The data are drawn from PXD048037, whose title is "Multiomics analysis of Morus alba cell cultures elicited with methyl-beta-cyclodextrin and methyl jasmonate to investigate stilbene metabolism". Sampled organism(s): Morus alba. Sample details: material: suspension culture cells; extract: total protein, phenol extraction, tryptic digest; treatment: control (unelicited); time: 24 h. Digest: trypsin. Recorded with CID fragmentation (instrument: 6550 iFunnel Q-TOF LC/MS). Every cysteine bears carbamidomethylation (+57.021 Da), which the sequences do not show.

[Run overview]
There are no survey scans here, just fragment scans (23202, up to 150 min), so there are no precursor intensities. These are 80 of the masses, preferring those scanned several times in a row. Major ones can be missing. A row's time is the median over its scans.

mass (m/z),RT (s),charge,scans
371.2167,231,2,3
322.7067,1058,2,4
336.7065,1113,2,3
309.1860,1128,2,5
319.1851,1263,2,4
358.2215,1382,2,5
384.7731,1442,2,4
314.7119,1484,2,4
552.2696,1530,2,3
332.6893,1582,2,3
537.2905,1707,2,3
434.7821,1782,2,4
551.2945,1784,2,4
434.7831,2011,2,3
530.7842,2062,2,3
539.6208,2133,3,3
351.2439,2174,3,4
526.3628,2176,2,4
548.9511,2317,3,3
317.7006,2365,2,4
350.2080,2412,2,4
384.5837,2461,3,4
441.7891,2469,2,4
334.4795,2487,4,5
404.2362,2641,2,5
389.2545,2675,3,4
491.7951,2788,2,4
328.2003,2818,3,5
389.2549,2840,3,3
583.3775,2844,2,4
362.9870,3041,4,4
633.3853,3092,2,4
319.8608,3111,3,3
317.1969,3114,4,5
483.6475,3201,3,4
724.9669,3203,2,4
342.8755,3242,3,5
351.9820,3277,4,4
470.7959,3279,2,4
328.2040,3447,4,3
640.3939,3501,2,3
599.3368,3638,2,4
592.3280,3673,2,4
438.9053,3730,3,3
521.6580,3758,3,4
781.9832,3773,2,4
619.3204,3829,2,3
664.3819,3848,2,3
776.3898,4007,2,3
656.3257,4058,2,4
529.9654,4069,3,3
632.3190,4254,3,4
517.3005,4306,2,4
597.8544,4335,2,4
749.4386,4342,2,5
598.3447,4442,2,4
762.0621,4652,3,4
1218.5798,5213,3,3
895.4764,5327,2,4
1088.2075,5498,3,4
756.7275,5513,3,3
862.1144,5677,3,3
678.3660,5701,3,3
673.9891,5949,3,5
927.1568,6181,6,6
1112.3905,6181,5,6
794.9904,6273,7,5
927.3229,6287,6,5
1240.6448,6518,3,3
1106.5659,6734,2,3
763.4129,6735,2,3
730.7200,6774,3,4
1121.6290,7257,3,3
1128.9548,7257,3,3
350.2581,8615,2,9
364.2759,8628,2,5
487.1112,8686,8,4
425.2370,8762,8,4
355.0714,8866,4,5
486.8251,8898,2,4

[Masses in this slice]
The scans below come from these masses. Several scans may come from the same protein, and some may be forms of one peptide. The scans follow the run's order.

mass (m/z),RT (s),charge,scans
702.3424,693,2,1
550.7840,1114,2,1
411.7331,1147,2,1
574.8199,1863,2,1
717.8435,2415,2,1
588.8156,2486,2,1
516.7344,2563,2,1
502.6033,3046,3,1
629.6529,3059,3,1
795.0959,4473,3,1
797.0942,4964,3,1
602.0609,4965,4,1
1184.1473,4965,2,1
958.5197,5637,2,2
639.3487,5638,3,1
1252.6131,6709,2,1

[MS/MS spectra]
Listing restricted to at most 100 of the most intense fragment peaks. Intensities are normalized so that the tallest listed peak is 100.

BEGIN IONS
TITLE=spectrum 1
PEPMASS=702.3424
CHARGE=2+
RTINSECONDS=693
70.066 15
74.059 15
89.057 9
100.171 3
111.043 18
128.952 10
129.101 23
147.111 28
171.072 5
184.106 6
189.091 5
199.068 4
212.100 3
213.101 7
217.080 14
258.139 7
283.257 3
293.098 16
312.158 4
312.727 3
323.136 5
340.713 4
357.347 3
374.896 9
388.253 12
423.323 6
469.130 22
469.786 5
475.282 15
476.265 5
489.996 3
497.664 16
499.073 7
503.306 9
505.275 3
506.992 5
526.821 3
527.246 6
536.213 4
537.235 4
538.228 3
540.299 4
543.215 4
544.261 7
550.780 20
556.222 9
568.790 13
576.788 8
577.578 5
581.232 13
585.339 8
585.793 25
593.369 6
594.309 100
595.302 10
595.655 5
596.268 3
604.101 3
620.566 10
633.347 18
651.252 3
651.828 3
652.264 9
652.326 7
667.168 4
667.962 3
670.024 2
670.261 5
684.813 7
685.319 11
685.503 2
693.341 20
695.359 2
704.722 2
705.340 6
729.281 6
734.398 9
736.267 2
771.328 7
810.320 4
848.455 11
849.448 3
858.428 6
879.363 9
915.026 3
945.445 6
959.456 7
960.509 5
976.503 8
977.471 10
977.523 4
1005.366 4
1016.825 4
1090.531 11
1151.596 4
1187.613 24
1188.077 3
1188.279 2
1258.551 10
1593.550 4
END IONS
Labelled peaks:
147.111,y(1) +K
388.253,y(3) +IQ
475.282,y(4) +S
633.347,y(6) +GT
734.398,y(7) +T
848.455,y(8) +N
976.503,y(9) +Q
1090.531,y(10) +N
1187.613,y(11) +P
594.309,y(11)(2+)
651.828,y(12)(2+) +D
217.080,b(2) +TD
556.222,b(5) +PNQ
771.328,b(7) +NT
129.101,y(1)-H2O
258.139,y(2)-NH3
959.456,y(9)-NH3
585.793,y(11)-NH3(2+)
199.068,b(2)-H2O
538.228,b(5)-H2O
652.264,b(6)-H2O
810.320,b(8)-H2O
74.059,a(1)
189.091,a(2)
693.341,precursor-H2O(2+)
184.106,int. PN-CO
212.100,int. PN
70.066,imm. P
Best match: TDPNQNTGTSIQK [confident, 99%]

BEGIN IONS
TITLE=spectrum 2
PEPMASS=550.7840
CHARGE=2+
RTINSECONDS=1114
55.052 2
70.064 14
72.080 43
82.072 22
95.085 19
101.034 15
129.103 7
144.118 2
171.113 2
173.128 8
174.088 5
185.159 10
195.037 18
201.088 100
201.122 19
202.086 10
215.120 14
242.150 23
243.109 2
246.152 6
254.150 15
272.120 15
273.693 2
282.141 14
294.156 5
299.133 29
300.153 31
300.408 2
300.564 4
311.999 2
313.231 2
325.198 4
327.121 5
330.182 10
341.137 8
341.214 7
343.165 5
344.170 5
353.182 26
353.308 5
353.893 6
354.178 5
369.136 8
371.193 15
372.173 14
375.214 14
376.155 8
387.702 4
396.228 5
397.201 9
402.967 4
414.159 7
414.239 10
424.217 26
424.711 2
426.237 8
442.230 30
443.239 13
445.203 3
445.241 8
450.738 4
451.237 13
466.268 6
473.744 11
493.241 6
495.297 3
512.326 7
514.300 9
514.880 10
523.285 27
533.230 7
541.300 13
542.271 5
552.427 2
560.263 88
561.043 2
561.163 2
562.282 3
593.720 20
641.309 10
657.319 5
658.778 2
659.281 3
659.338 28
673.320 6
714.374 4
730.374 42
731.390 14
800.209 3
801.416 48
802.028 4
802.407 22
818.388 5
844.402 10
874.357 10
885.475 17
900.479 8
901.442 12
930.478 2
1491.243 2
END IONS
Labelled peaks:
560.263,y(5)
659.338,y(6) +V
730.374,y(7) +A
801.416,y(8) +A
900.479,y(9) +V
450.738,y(9)(2+)
201.088,b(2) +EA
300.153,b(3) +V
371.193,b(4) +A
442.230,b(5) +A
541.300,b(6) +V
129.103,y(1)-H2O
330.182,y(3)-H2O
445.203,y(4)-H2O
272.120,y(5)-NH3(2+)
282.141,b(3)-H2O
353.182,b(4)-H2O
424.217,b(5)-H2O
523.285,b(6)-H2O
542.271,precursor-NH3(2+)
171.113,int. AV
242.150,int. AVA
70.064,imm. P
72.080,imm. V
Best match: EAVAAVPDNSK [confident, 99%]

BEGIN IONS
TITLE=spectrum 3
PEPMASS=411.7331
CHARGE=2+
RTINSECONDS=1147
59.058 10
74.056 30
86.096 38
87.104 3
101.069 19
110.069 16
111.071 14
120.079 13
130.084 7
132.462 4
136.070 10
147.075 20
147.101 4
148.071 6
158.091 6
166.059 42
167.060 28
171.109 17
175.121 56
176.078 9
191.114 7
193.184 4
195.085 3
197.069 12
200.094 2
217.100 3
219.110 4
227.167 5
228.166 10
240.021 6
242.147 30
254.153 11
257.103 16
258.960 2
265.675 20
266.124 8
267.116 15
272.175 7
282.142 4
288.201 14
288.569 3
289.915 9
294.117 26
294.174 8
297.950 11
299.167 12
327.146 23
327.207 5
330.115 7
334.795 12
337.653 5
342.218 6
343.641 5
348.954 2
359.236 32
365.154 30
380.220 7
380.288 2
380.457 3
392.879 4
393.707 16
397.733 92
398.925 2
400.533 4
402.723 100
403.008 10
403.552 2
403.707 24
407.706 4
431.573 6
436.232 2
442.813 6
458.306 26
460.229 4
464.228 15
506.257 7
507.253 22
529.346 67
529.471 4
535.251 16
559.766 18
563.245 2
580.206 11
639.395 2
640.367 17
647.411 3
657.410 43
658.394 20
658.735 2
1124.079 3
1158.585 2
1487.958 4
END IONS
Labelled peaks:
175.121,y(1) +R
288.201,y(2) +L
359.236,y(3) +A
458.306,y(4) +V
529.346,y(5) +A
657.410,y(6) +Q
166.059,b(1) +[Formyl]-H
294.117,b(2) +Q
365.154,b(3) +A
464.228,b(4) +V
535.251,b(5) +A
158.091,y(1)-NH3
342.218,y(3)-NH3
640.367,y(6)-NH3
266.124,a(2)
402.723,precursor-H2O(2+)
242.147,int. AVA
86.096,imm. L/I
110.069,imm. H
Best match: [Formyl]-HQAVALR [probable, 90%]

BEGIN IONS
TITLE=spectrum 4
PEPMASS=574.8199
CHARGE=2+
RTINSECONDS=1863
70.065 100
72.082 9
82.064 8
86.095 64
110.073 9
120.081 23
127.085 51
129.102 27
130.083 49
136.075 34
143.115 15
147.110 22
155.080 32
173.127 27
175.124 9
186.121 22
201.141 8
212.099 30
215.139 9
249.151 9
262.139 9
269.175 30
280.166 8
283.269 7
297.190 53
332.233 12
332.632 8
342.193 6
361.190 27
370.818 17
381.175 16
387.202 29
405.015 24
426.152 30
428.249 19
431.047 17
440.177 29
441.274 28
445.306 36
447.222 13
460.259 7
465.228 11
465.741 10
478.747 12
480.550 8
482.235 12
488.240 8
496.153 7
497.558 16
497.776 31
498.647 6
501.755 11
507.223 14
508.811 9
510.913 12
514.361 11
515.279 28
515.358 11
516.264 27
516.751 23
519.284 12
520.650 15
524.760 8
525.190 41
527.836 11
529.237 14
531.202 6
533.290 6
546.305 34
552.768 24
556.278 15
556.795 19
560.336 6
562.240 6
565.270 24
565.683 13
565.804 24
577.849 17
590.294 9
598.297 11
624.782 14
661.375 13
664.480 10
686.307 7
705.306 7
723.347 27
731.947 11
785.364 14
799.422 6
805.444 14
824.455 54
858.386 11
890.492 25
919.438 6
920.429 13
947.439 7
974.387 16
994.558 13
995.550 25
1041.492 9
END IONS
Labelled peaks:
147.110,y(1) +K
332.233,y(3) +GK
445.306,y(4) +I
560.336,y(5) +D
661.375,y(6) +T
824.455,y(7) +Y
994.558,y(9) +GL
497.776,y(9)(2+)
546.305,y(10)(2+) +P
155.080,b(2) +GP
212.099,b(3) +G
488.240,b(5) +LY
501.755,b(10)(2+)
129.102,y(1)-H2O
460.259,y(8)-H2O(2+)
686.307,b(7)-H2O
127.085,a(2)
565.804,precursor-H2O(2+)
70.065,imm. P
86.095,imm. L/I
136.075,imm. Y
Best match: GPGLYTDIGKK [confident, 99%]

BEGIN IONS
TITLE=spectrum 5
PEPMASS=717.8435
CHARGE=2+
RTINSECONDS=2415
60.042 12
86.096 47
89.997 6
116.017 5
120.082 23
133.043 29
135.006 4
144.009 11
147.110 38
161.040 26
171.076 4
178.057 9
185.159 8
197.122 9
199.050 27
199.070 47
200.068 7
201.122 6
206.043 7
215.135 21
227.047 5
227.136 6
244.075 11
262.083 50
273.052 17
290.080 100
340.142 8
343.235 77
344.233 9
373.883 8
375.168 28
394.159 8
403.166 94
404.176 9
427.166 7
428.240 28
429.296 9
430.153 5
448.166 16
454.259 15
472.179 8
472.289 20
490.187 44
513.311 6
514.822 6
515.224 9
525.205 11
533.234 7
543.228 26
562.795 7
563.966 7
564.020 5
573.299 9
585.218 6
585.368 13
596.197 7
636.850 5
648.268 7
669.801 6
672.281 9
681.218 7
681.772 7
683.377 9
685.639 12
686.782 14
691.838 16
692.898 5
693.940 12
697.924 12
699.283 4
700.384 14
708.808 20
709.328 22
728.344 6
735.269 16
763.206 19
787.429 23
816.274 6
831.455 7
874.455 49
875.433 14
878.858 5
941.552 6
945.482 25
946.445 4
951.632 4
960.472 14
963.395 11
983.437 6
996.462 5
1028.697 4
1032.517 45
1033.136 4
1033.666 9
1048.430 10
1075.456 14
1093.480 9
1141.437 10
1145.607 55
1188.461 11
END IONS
Labelled peaks:
147.110,y(1) +K
343.235,y(3) +PV
585.368,y(5) +LE
700.384,y(6) +D
787.429,y(7) +S
874.455,y(8) +S
945.482,y(9) +A
1032.517,y(10) +S
1145.607,y(11) +I
573.299,y(11)(2+)
290.080,b(2) +CE
403.166,b(3) +I
490.187,b(4) +S
648.268,b(6) +AS
963.395,b(9) +SDL
454.259,y(4)-H2O
472.179,b(4)-H2O
543.228,b(5)-H2O
133.043,a(1)
262.083,a(2)
375.168,a(3)
709.328,precursor-NH3(2+)
201.122,int. IS
86.096,imm. L/I
Best match: CEISASSDLEPVK [confident, 99%]

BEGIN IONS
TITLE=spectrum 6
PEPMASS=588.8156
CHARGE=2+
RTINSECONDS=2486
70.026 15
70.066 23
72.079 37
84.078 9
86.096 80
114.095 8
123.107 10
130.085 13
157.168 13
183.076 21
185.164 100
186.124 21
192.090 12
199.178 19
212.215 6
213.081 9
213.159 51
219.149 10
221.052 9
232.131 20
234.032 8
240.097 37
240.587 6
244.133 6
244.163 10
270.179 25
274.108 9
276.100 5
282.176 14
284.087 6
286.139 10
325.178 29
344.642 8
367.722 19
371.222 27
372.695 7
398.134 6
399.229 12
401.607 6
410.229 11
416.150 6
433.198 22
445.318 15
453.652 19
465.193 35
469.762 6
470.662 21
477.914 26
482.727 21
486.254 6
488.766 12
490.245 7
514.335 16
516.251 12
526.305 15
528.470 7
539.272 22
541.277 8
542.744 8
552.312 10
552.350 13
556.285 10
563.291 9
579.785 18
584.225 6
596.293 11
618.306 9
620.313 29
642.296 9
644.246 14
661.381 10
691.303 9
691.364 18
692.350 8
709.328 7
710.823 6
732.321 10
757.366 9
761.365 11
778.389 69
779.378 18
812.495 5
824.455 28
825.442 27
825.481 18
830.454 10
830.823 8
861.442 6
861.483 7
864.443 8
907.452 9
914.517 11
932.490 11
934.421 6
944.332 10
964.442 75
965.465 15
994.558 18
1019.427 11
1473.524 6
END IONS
Labelled peaks: no ion series assigned
Best match: no confident match

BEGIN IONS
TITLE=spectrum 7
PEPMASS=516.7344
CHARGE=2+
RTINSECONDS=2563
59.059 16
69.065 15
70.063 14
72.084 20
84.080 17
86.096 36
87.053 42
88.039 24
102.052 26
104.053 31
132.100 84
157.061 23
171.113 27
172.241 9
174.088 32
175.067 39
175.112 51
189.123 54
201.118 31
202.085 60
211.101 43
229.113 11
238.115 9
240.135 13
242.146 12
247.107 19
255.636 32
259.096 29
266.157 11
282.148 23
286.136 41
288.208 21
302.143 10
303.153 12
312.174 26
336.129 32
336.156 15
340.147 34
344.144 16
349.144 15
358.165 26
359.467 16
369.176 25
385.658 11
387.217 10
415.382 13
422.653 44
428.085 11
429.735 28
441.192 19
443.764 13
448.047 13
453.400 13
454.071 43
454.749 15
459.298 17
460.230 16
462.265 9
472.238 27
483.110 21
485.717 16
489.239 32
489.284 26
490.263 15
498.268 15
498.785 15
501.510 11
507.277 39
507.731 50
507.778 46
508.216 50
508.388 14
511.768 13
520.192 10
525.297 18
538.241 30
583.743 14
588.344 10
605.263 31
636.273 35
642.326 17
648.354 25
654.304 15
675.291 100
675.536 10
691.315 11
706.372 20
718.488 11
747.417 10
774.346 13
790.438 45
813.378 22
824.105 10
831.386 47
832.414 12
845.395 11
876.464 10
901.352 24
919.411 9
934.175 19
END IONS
Labelled peaks:
132.100,y(1) +L
189.123,y(2) +G
340.147,y(3) +E[Cation:Na]
441.192,y(4) +T
675.291,y(6) +AY
774.346,y(7) +V
831.386,y(8) +G
202.085,b(2) +NS
358.165,b(4) +GV
901.352,b(9)
171.113,y(2)-H2O
813.378,y(8)-H2O
174.088,a(2)
507.731,precursor-H2O(2+)
508.216,precursor-NH3(2+)
336.156,int. AYT
86.096,imm. L/I
Best match: NSGVAYTEGL with a sodium ion in place of a proton (+21.982 Da) (unlocalised) [probable, 90%]

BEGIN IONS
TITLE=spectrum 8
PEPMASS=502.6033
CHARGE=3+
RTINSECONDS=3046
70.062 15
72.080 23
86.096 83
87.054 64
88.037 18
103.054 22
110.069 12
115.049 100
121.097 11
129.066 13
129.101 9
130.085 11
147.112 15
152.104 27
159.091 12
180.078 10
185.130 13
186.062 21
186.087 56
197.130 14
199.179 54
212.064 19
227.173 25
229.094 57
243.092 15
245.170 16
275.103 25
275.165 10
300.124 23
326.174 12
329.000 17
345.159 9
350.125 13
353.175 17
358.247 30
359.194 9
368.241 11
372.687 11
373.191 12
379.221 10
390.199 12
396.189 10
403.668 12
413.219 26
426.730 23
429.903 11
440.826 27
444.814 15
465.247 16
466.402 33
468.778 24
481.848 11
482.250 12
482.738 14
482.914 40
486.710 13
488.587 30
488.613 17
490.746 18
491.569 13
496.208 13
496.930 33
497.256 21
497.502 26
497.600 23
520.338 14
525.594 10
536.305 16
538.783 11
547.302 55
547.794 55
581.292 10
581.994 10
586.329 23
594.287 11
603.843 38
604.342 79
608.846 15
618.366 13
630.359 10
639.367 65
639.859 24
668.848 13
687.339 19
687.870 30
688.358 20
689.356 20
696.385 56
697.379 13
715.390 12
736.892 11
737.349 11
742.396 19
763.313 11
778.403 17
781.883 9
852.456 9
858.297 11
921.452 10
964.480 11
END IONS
Labelled peaks:
147.112,y(1) +K
715.390,y(5)
852.456,y(6) +H
426.730,y(6)(2+)
547.302,y(8)(2+) +IQ
603.843,y(9)(2+) +L
639.367,y(10)(2+) +A
696.385,y(11)(2+) +N
115.049,b(1) +[Carbamyl]-A
229.094,b(2) +N
413.219,b(4) +AL
130.085,y(1)-NH3
697.379,y(5)-H2O
482.250,y(7)-NH3(2+)
538.783,y(8)-NH3(2+)
630.359,y(10)-H2O(2+)
687.870,y(11)-NH3(2+)
212.064,b(2)-NH3
396.189,b(4)-NH3
87.054,a(1)
496.930,precursor-NH3(3+)
86.096,imm. L/I
110.069,imm. H
159.091,imm. W
Best match: [Carbamyl]-ANALIQHEWRPK [probable, 85%]

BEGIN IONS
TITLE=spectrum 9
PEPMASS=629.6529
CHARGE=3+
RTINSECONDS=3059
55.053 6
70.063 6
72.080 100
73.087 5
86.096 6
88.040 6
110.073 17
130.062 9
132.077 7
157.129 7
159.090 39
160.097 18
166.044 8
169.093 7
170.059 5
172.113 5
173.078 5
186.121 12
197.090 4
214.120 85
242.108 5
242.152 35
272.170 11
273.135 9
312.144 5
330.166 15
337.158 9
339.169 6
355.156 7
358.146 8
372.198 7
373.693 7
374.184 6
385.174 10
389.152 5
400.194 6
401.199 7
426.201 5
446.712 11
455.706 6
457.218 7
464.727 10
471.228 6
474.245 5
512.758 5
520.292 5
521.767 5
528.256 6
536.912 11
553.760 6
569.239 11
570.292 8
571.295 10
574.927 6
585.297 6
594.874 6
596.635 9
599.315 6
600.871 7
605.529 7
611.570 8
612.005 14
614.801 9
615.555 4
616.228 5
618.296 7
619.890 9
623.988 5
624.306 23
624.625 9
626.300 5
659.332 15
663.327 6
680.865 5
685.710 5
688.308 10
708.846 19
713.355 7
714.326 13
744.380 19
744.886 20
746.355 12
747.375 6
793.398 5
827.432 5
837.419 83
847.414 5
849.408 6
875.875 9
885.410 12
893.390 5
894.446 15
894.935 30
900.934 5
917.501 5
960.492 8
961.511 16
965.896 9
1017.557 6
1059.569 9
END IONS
Labelled peaks:
659.332,y(6)
330.166,y(6)(2+)
746.355,y(7) +S
373.693,y(7)(2+)
847.414,y(8) +T
960.492,y(9) +I
1059.569,y(10) +V
708.846,y(13)(2+) +GYH
744.380,y(14)(2+) +A
837.419,y(15)(2+) +W
894.446,y(16)(2+) +N
214.120,b(2) +VN
400.194,b(3) +W
471.228,b(4) +A
528.256,b(5) +G
571.295,b(10)(2+)
614.801,b(11)(2+) +S
663.327,b(12)(2+) +P
273.135,y(5)-NH3(2+)
521.767,y(10)-NH3(2+)
197.090,b(2)-NH3
455.706,b(8)-NH3(2+)
186.121,a(2)
372.198,a(3)
623.988,precursor-NH3(3+)
457.218,int. GYHV
70.063,imm. P
72.080,imm. V
86.096,imm. L/I
110.073,imm. H
159.090,imm. W
744.886,y(14)(2+) M+1
Best match: VNWAGYHVITSPSEAQK [confident, 99%]

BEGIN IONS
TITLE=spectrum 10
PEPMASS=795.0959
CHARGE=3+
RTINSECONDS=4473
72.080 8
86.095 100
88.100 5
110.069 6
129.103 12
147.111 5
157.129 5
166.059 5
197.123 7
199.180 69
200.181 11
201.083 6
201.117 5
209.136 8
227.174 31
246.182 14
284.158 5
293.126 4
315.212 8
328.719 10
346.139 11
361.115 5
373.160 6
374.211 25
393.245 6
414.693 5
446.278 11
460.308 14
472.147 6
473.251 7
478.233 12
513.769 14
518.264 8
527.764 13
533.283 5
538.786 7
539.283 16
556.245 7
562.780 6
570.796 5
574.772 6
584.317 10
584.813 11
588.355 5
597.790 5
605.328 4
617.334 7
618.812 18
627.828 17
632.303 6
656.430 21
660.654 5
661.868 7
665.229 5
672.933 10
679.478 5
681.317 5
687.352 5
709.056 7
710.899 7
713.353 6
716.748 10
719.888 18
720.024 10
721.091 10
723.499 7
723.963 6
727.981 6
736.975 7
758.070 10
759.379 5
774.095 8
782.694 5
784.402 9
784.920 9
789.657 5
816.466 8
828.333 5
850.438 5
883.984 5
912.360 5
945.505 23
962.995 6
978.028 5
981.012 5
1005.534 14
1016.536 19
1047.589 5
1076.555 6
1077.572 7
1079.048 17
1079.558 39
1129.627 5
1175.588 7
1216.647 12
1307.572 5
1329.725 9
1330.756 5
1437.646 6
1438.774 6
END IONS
Labelled peaks:
147.111,y(1) +K
246.182,y(2) +V
460.308,y(4) +TI
656.430,y(6) +PV
328.719,y(6)(2+)
816.466,y(7) +C
945.505,y(8) +E
473.251,y(8)(2+)
1016.536,y(9) +A
1129.627,y(10) +L
1216.647,y(11) +S
1329.725,y(12) +I
883.984,y(16)(2+)
1005.534,y(19)(2+) +GSV
1079.048,y(20)(2+) +M[Oxidation]
227.174,b(2) +LI
374.211,b(3) +M[Oxidation]
518.264,b(5) +GS
617.334,b(6) +V
478.233,b(9)(2+) +SNH
527.764,b(10)(2+) +V
584.317,b(11)(2+) +I
627.828,b(12)(2+) +S
1438.774,b(14) +LA
719.888,b(14)(2+)
784.402,b(15)(2+) +E
129.103,y(1)-H2O
618.812,b(12)-H2O(2+)
199.180,a(2)
361.115,int. AEC
72.080,imm. V
86.095,imm. L/I
110.069,imm. H
584.813,b(11)(2+) M+1
1079.558,y(20)(2+) M+1
Best match: LIM[Oxidation]GSVSNHVISLAECPVTIVK [confident, 99%]

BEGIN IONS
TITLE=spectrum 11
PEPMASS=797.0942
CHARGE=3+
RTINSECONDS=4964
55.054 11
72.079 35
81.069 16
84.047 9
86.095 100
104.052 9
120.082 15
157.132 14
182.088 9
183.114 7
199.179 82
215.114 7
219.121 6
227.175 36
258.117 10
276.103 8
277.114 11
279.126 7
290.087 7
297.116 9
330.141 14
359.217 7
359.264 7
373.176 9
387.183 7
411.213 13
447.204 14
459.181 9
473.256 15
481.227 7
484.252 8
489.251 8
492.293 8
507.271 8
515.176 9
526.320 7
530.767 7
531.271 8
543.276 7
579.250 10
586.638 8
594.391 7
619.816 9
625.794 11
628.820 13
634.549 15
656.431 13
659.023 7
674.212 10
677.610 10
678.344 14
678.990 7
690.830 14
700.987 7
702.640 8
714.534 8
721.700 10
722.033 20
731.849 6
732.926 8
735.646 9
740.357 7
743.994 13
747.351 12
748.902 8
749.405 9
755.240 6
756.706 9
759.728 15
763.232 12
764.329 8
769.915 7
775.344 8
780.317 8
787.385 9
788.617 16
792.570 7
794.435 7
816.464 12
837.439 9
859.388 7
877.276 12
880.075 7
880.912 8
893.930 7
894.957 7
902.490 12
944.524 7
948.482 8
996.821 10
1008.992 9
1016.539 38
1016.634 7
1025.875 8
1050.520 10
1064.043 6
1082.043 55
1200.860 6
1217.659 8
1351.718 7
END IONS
Labelled peaks:
359.264,y(3) +IVK
656.431,y(6) +PVT
816.464,y(7) +C
484.252,y(8)(2+) +E[Cation:Na]
619.816,y(11)(2+) +SLA
794.435,y(14)(2+) +HVI
894.957,y(16)(2+) +SN
1016.539,y(19)(2+) +GSV
1082.043,y(20)(2+) +M
721.700,y(20)(3+)
227.175,b(2) +LI
1351.718,b(13)
1064.043,b(20)-NH3(2+)
199.179,a(2)
72.079,imm. V
86.095,imm. L/I
104.052,imm. M
722.033,y(20)(3+) M+1
Best match: LIMGSVSNHVISLAECPVTIVK with a sodium ion in place of a proton (+21.982 Da) (unlocalised) [possible, 40%]

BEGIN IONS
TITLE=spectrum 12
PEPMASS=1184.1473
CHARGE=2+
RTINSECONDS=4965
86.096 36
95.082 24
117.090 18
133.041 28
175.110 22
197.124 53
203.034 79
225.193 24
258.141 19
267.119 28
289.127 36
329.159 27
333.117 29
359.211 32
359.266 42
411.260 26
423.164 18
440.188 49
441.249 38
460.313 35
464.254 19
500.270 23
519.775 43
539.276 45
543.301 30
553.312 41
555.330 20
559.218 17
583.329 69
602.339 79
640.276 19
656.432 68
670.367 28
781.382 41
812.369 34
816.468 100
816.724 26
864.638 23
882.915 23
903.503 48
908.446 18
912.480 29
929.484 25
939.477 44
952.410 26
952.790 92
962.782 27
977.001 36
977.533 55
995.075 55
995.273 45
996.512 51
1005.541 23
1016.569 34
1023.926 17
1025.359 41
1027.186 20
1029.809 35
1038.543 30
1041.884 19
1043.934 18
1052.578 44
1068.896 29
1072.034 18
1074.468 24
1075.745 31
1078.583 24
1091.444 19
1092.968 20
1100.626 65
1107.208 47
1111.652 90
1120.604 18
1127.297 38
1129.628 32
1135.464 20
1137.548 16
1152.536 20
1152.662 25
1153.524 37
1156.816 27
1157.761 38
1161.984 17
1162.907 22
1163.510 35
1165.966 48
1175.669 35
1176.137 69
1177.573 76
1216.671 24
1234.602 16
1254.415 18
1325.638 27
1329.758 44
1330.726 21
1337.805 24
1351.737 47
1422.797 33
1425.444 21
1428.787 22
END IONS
Against scan 10, this peptide measures about 15.99 Da lighter. Recurring here: scan 10's y(4), y(6), y(7), y(10), y(11) and y(19)(2+). Shifted by that mass: scan 10's b(14) to 1422.797.
Labelled peaks:
359.266,y(3) +IVK
460.313,y(4) +T
656.432,y(6) +PV
816.468,y(7) +C
1129.628,y(10) +LAE
1216.671,y(11) +S
1329.758,y(12) +I
1005.541,y(19)(2+)
939.477,b(9)
1038.543,b(10) +V
1351.737,b(13) +ISL
1422.797,b(14) +A
583.329,b(6)-H2O
670.367,b(7)-H2O
996.512,b(19)-NH3(2+)
411.260,int. PVTI
86.096,imm. L/I
Best match: LIMGSVSNHVISLAECPVTIVK [confident, 99%]

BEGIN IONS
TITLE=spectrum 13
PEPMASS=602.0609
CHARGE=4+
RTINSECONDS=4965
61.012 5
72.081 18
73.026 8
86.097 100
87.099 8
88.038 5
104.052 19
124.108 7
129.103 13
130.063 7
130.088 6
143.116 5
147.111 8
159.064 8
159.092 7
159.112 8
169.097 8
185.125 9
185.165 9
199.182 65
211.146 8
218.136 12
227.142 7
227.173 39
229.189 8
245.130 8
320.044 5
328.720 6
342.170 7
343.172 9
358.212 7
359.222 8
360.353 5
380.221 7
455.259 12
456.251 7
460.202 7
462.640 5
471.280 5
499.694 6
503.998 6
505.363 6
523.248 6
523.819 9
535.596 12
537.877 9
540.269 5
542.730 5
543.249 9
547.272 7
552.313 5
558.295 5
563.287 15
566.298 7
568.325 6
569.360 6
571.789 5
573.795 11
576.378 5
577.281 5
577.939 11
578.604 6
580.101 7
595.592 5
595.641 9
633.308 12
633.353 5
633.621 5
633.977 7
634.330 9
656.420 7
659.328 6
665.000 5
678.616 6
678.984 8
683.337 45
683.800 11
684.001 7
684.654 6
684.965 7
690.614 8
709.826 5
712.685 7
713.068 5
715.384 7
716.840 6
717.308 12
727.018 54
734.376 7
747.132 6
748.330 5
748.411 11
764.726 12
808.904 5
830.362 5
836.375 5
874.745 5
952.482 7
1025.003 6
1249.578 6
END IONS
Labelled peaks: no ion series assigned
Best match: unidentified

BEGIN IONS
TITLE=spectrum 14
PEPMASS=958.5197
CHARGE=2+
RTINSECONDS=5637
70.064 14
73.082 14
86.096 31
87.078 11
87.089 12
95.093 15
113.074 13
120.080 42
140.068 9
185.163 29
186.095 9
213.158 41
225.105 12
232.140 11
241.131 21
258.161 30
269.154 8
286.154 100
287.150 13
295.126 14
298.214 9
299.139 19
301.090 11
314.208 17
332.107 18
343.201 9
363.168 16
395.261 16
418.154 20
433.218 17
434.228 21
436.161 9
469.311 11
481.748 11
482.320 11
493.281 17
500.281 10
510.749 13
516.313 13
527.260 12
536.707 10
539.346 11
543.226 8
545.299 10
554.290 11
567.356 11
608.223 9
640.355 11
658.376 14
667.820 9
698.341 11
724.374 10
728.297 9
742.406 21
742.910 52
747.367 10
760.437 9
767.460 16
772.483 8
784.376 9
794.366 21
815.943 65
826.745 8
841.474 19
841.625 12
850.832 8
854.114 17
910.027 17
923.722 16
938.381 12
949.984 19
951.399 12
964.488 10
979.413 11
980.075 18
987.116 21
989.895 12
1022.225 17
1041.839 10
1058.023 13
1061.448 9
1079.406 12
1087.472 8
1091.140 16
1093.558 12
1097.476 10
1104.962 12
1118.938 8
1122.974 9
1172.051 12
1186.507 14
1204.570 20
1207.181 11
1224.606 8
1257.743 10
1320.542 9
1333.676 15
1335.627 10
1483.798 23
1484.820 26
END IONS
Labelled peaks:
232.140,y(2) +GR
545.299,y(5) +LAE
658.376,y(6) +I
1483.798,y(14)
742.406,y(14)(2+)
815.943,y(15)(2+) +F
286.154,b(2) +WV
433.218,b(3) +F
1484.820,b(13)
258.161,a(2)
70.064,imm. P
86.096,imm. L/I
120.080,imm. F
Best match: WVFPETNTGIIILAEGR [probable, 90%]

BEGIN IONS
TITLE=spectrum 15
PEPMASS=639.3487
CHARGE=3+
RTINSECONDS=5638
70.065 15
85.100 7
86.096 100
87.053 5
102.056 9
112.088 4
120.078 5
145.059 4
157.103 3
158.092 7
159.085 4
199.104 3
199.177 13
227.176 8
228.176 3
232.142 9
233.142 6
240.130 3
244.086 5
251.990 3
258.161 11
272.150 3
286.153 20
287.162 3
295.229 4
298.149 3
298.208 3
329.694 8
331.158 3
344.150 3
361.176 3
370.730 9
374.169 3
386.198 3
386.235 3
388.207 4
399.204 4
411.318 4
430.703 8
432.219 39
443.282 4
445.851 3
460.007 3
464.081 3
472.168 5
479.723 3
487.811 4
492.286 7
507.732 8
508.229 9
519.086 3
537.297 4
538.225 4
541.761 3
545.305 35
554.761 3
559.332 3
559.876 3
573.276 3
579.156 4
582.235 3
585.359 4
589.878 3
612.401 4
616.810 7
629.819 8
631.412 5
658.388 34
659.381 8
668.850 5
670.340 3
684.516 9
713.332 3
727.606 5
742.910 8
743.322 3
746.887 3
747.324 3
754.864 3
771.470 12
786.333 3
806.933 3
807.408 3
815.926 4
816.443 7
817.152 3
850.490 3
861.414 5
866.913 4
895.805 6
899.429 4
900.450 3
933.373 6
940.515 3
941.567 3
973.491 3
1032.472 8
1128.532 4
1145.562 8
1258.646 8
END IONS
Same neutral mass as scan 14, at another charge and at about the same time. Recurring here: scan 14's b(2), y(2), y(5) and y(6).
Labelled peaks:
232.142,y(2) +GR
361.176,y(3) +E
432.219,y(4) +A
545.305,y(5) +L
658.388,y(6) +I
329.694,y(6)(2+)
771.470,y(7) +I
386.235,y(7)(2+)
941.567,y(9) +GI
286.153,b(2) +WV
1032.472,b(9)
1145.562,b(10) +I
1258.646,b(11) +I
158.092,y(1)-NH3
344.150,y(3)-NH3
806.933,y(15)-H2O(2+)
1128.532,b(10)-NH3
258.161,a(2)
227.176,int. II
374.169,int. FPE
70.065,imm. P
86.096,imm. L/I
102.056,imm. E
112.088,imm. R-NH3
Best match: WVFPETNTGIIILAEGR [confident, 99%]

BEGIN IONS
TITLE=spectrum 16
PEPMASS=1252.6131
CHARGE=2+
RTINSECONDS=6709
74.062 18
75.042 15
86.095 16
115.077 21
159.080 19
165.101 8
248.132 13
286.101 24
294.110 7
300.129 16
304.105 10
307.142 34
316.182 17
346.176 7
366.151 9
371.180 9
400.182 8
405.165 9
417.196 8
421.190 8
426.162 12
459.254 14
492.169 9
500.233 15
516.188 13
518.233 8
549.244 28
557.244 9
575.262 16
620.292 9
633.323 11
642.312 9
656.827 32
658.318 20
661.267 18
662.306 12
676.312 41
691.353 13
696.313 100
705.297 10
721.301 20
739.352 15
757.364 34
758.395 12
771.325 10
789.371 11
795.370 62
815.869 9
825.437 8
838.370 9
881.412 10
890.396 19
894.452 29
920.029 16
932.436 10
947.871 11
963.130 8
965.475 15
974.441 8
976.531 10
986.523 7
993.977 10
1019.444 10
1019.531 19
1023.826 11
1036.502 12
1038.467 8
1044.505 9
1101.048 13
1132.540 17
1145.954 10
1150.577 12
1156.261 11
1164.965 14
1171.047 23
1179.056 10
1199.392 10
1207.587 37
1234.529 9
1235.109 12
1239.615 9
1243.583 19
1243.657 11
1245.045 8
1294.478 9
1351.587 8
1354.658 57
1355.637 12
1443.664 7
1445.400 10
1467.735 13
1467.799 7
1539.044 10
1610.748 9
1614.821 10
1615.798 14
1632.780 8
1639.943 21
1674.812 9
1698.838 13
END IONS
Labelled peaks: no ion series assigned
Best match: unknown

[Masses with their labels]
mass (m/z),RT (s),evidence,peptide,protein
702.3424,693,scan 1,TDPNQNTGTSIQK,Pectinesterase (W9S4J9)
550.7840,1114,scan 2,EAVAAVPDNSK,Pectinesterase (W9S4J9)
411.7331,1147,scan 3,[Formyl]-HQAVALR,Pectinesterase (W9S4J9)
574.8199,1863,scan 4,GPGLYTDIGKK,Mitochondrial outer membrane protein porin of 34 kDa (W9QZM5)
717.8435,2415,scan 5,CEISASSDLEPVK,Pectinesterase (W9S4J9)
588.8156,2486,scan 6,unassigned,-
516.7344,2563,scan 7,NSGVAYTEGL + a sodium ion in place of a proton (+21.982 Da) (site open),Pectinesterase (W9S4J9)
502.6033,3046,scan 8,[Carbamyl]-ANALIQHEWRPK,Mitochondrial outer membrane protein porin of 34 kDa (W9QZM5)
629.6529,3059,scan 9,VNWAGYHVITSPSEAQK,Pectinesterase (W9S4J9)
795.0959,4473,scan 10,LIM[Oxidation]GSVSNHVISLAECPVTIVK,UspA domain-containing protein (W9RS34)
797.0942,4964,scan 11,"LIMGSVSNHVISLAECPVTIVK, carrying a sodium ion in place of a proton (+21.982 Da) at an undetermined site (only a guess)","UspA domain-containing protein (W9RS34), if the peptide is right"
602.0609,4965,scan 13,unassigned,-
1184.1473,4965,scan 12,LIMGSVSNHVISLAECPVTIVK,UspA domain-containing protein (W9RS34)
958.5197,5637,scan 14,WVFPETNTGIIILAEGR,Adenosylhomocysteinase (W9R5W4)
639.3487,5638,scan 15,WVFPETNTGIIILAEGR,Adenosylhomocysteinase (W9R5W4)
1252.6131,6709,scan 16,unassigned,-

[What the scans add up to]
- Scans 1, 2, 3, 5, 7 and 9: 6 peptides of Pectinesterase (L484_012896, W9S4J9, Morus notabilis). These scans cover residues 257-267, 345-351, 424-449, 512-528 and 543-552 of its 552 residues.
- Scans 4 and 8: 2 peptides of Mitochondrial outer membrane protein porin of 34 kDa (L484_001516, W9QZM5, Morus notabilis). These scans cover residues 4-14 and 237-248 of its 276 residues.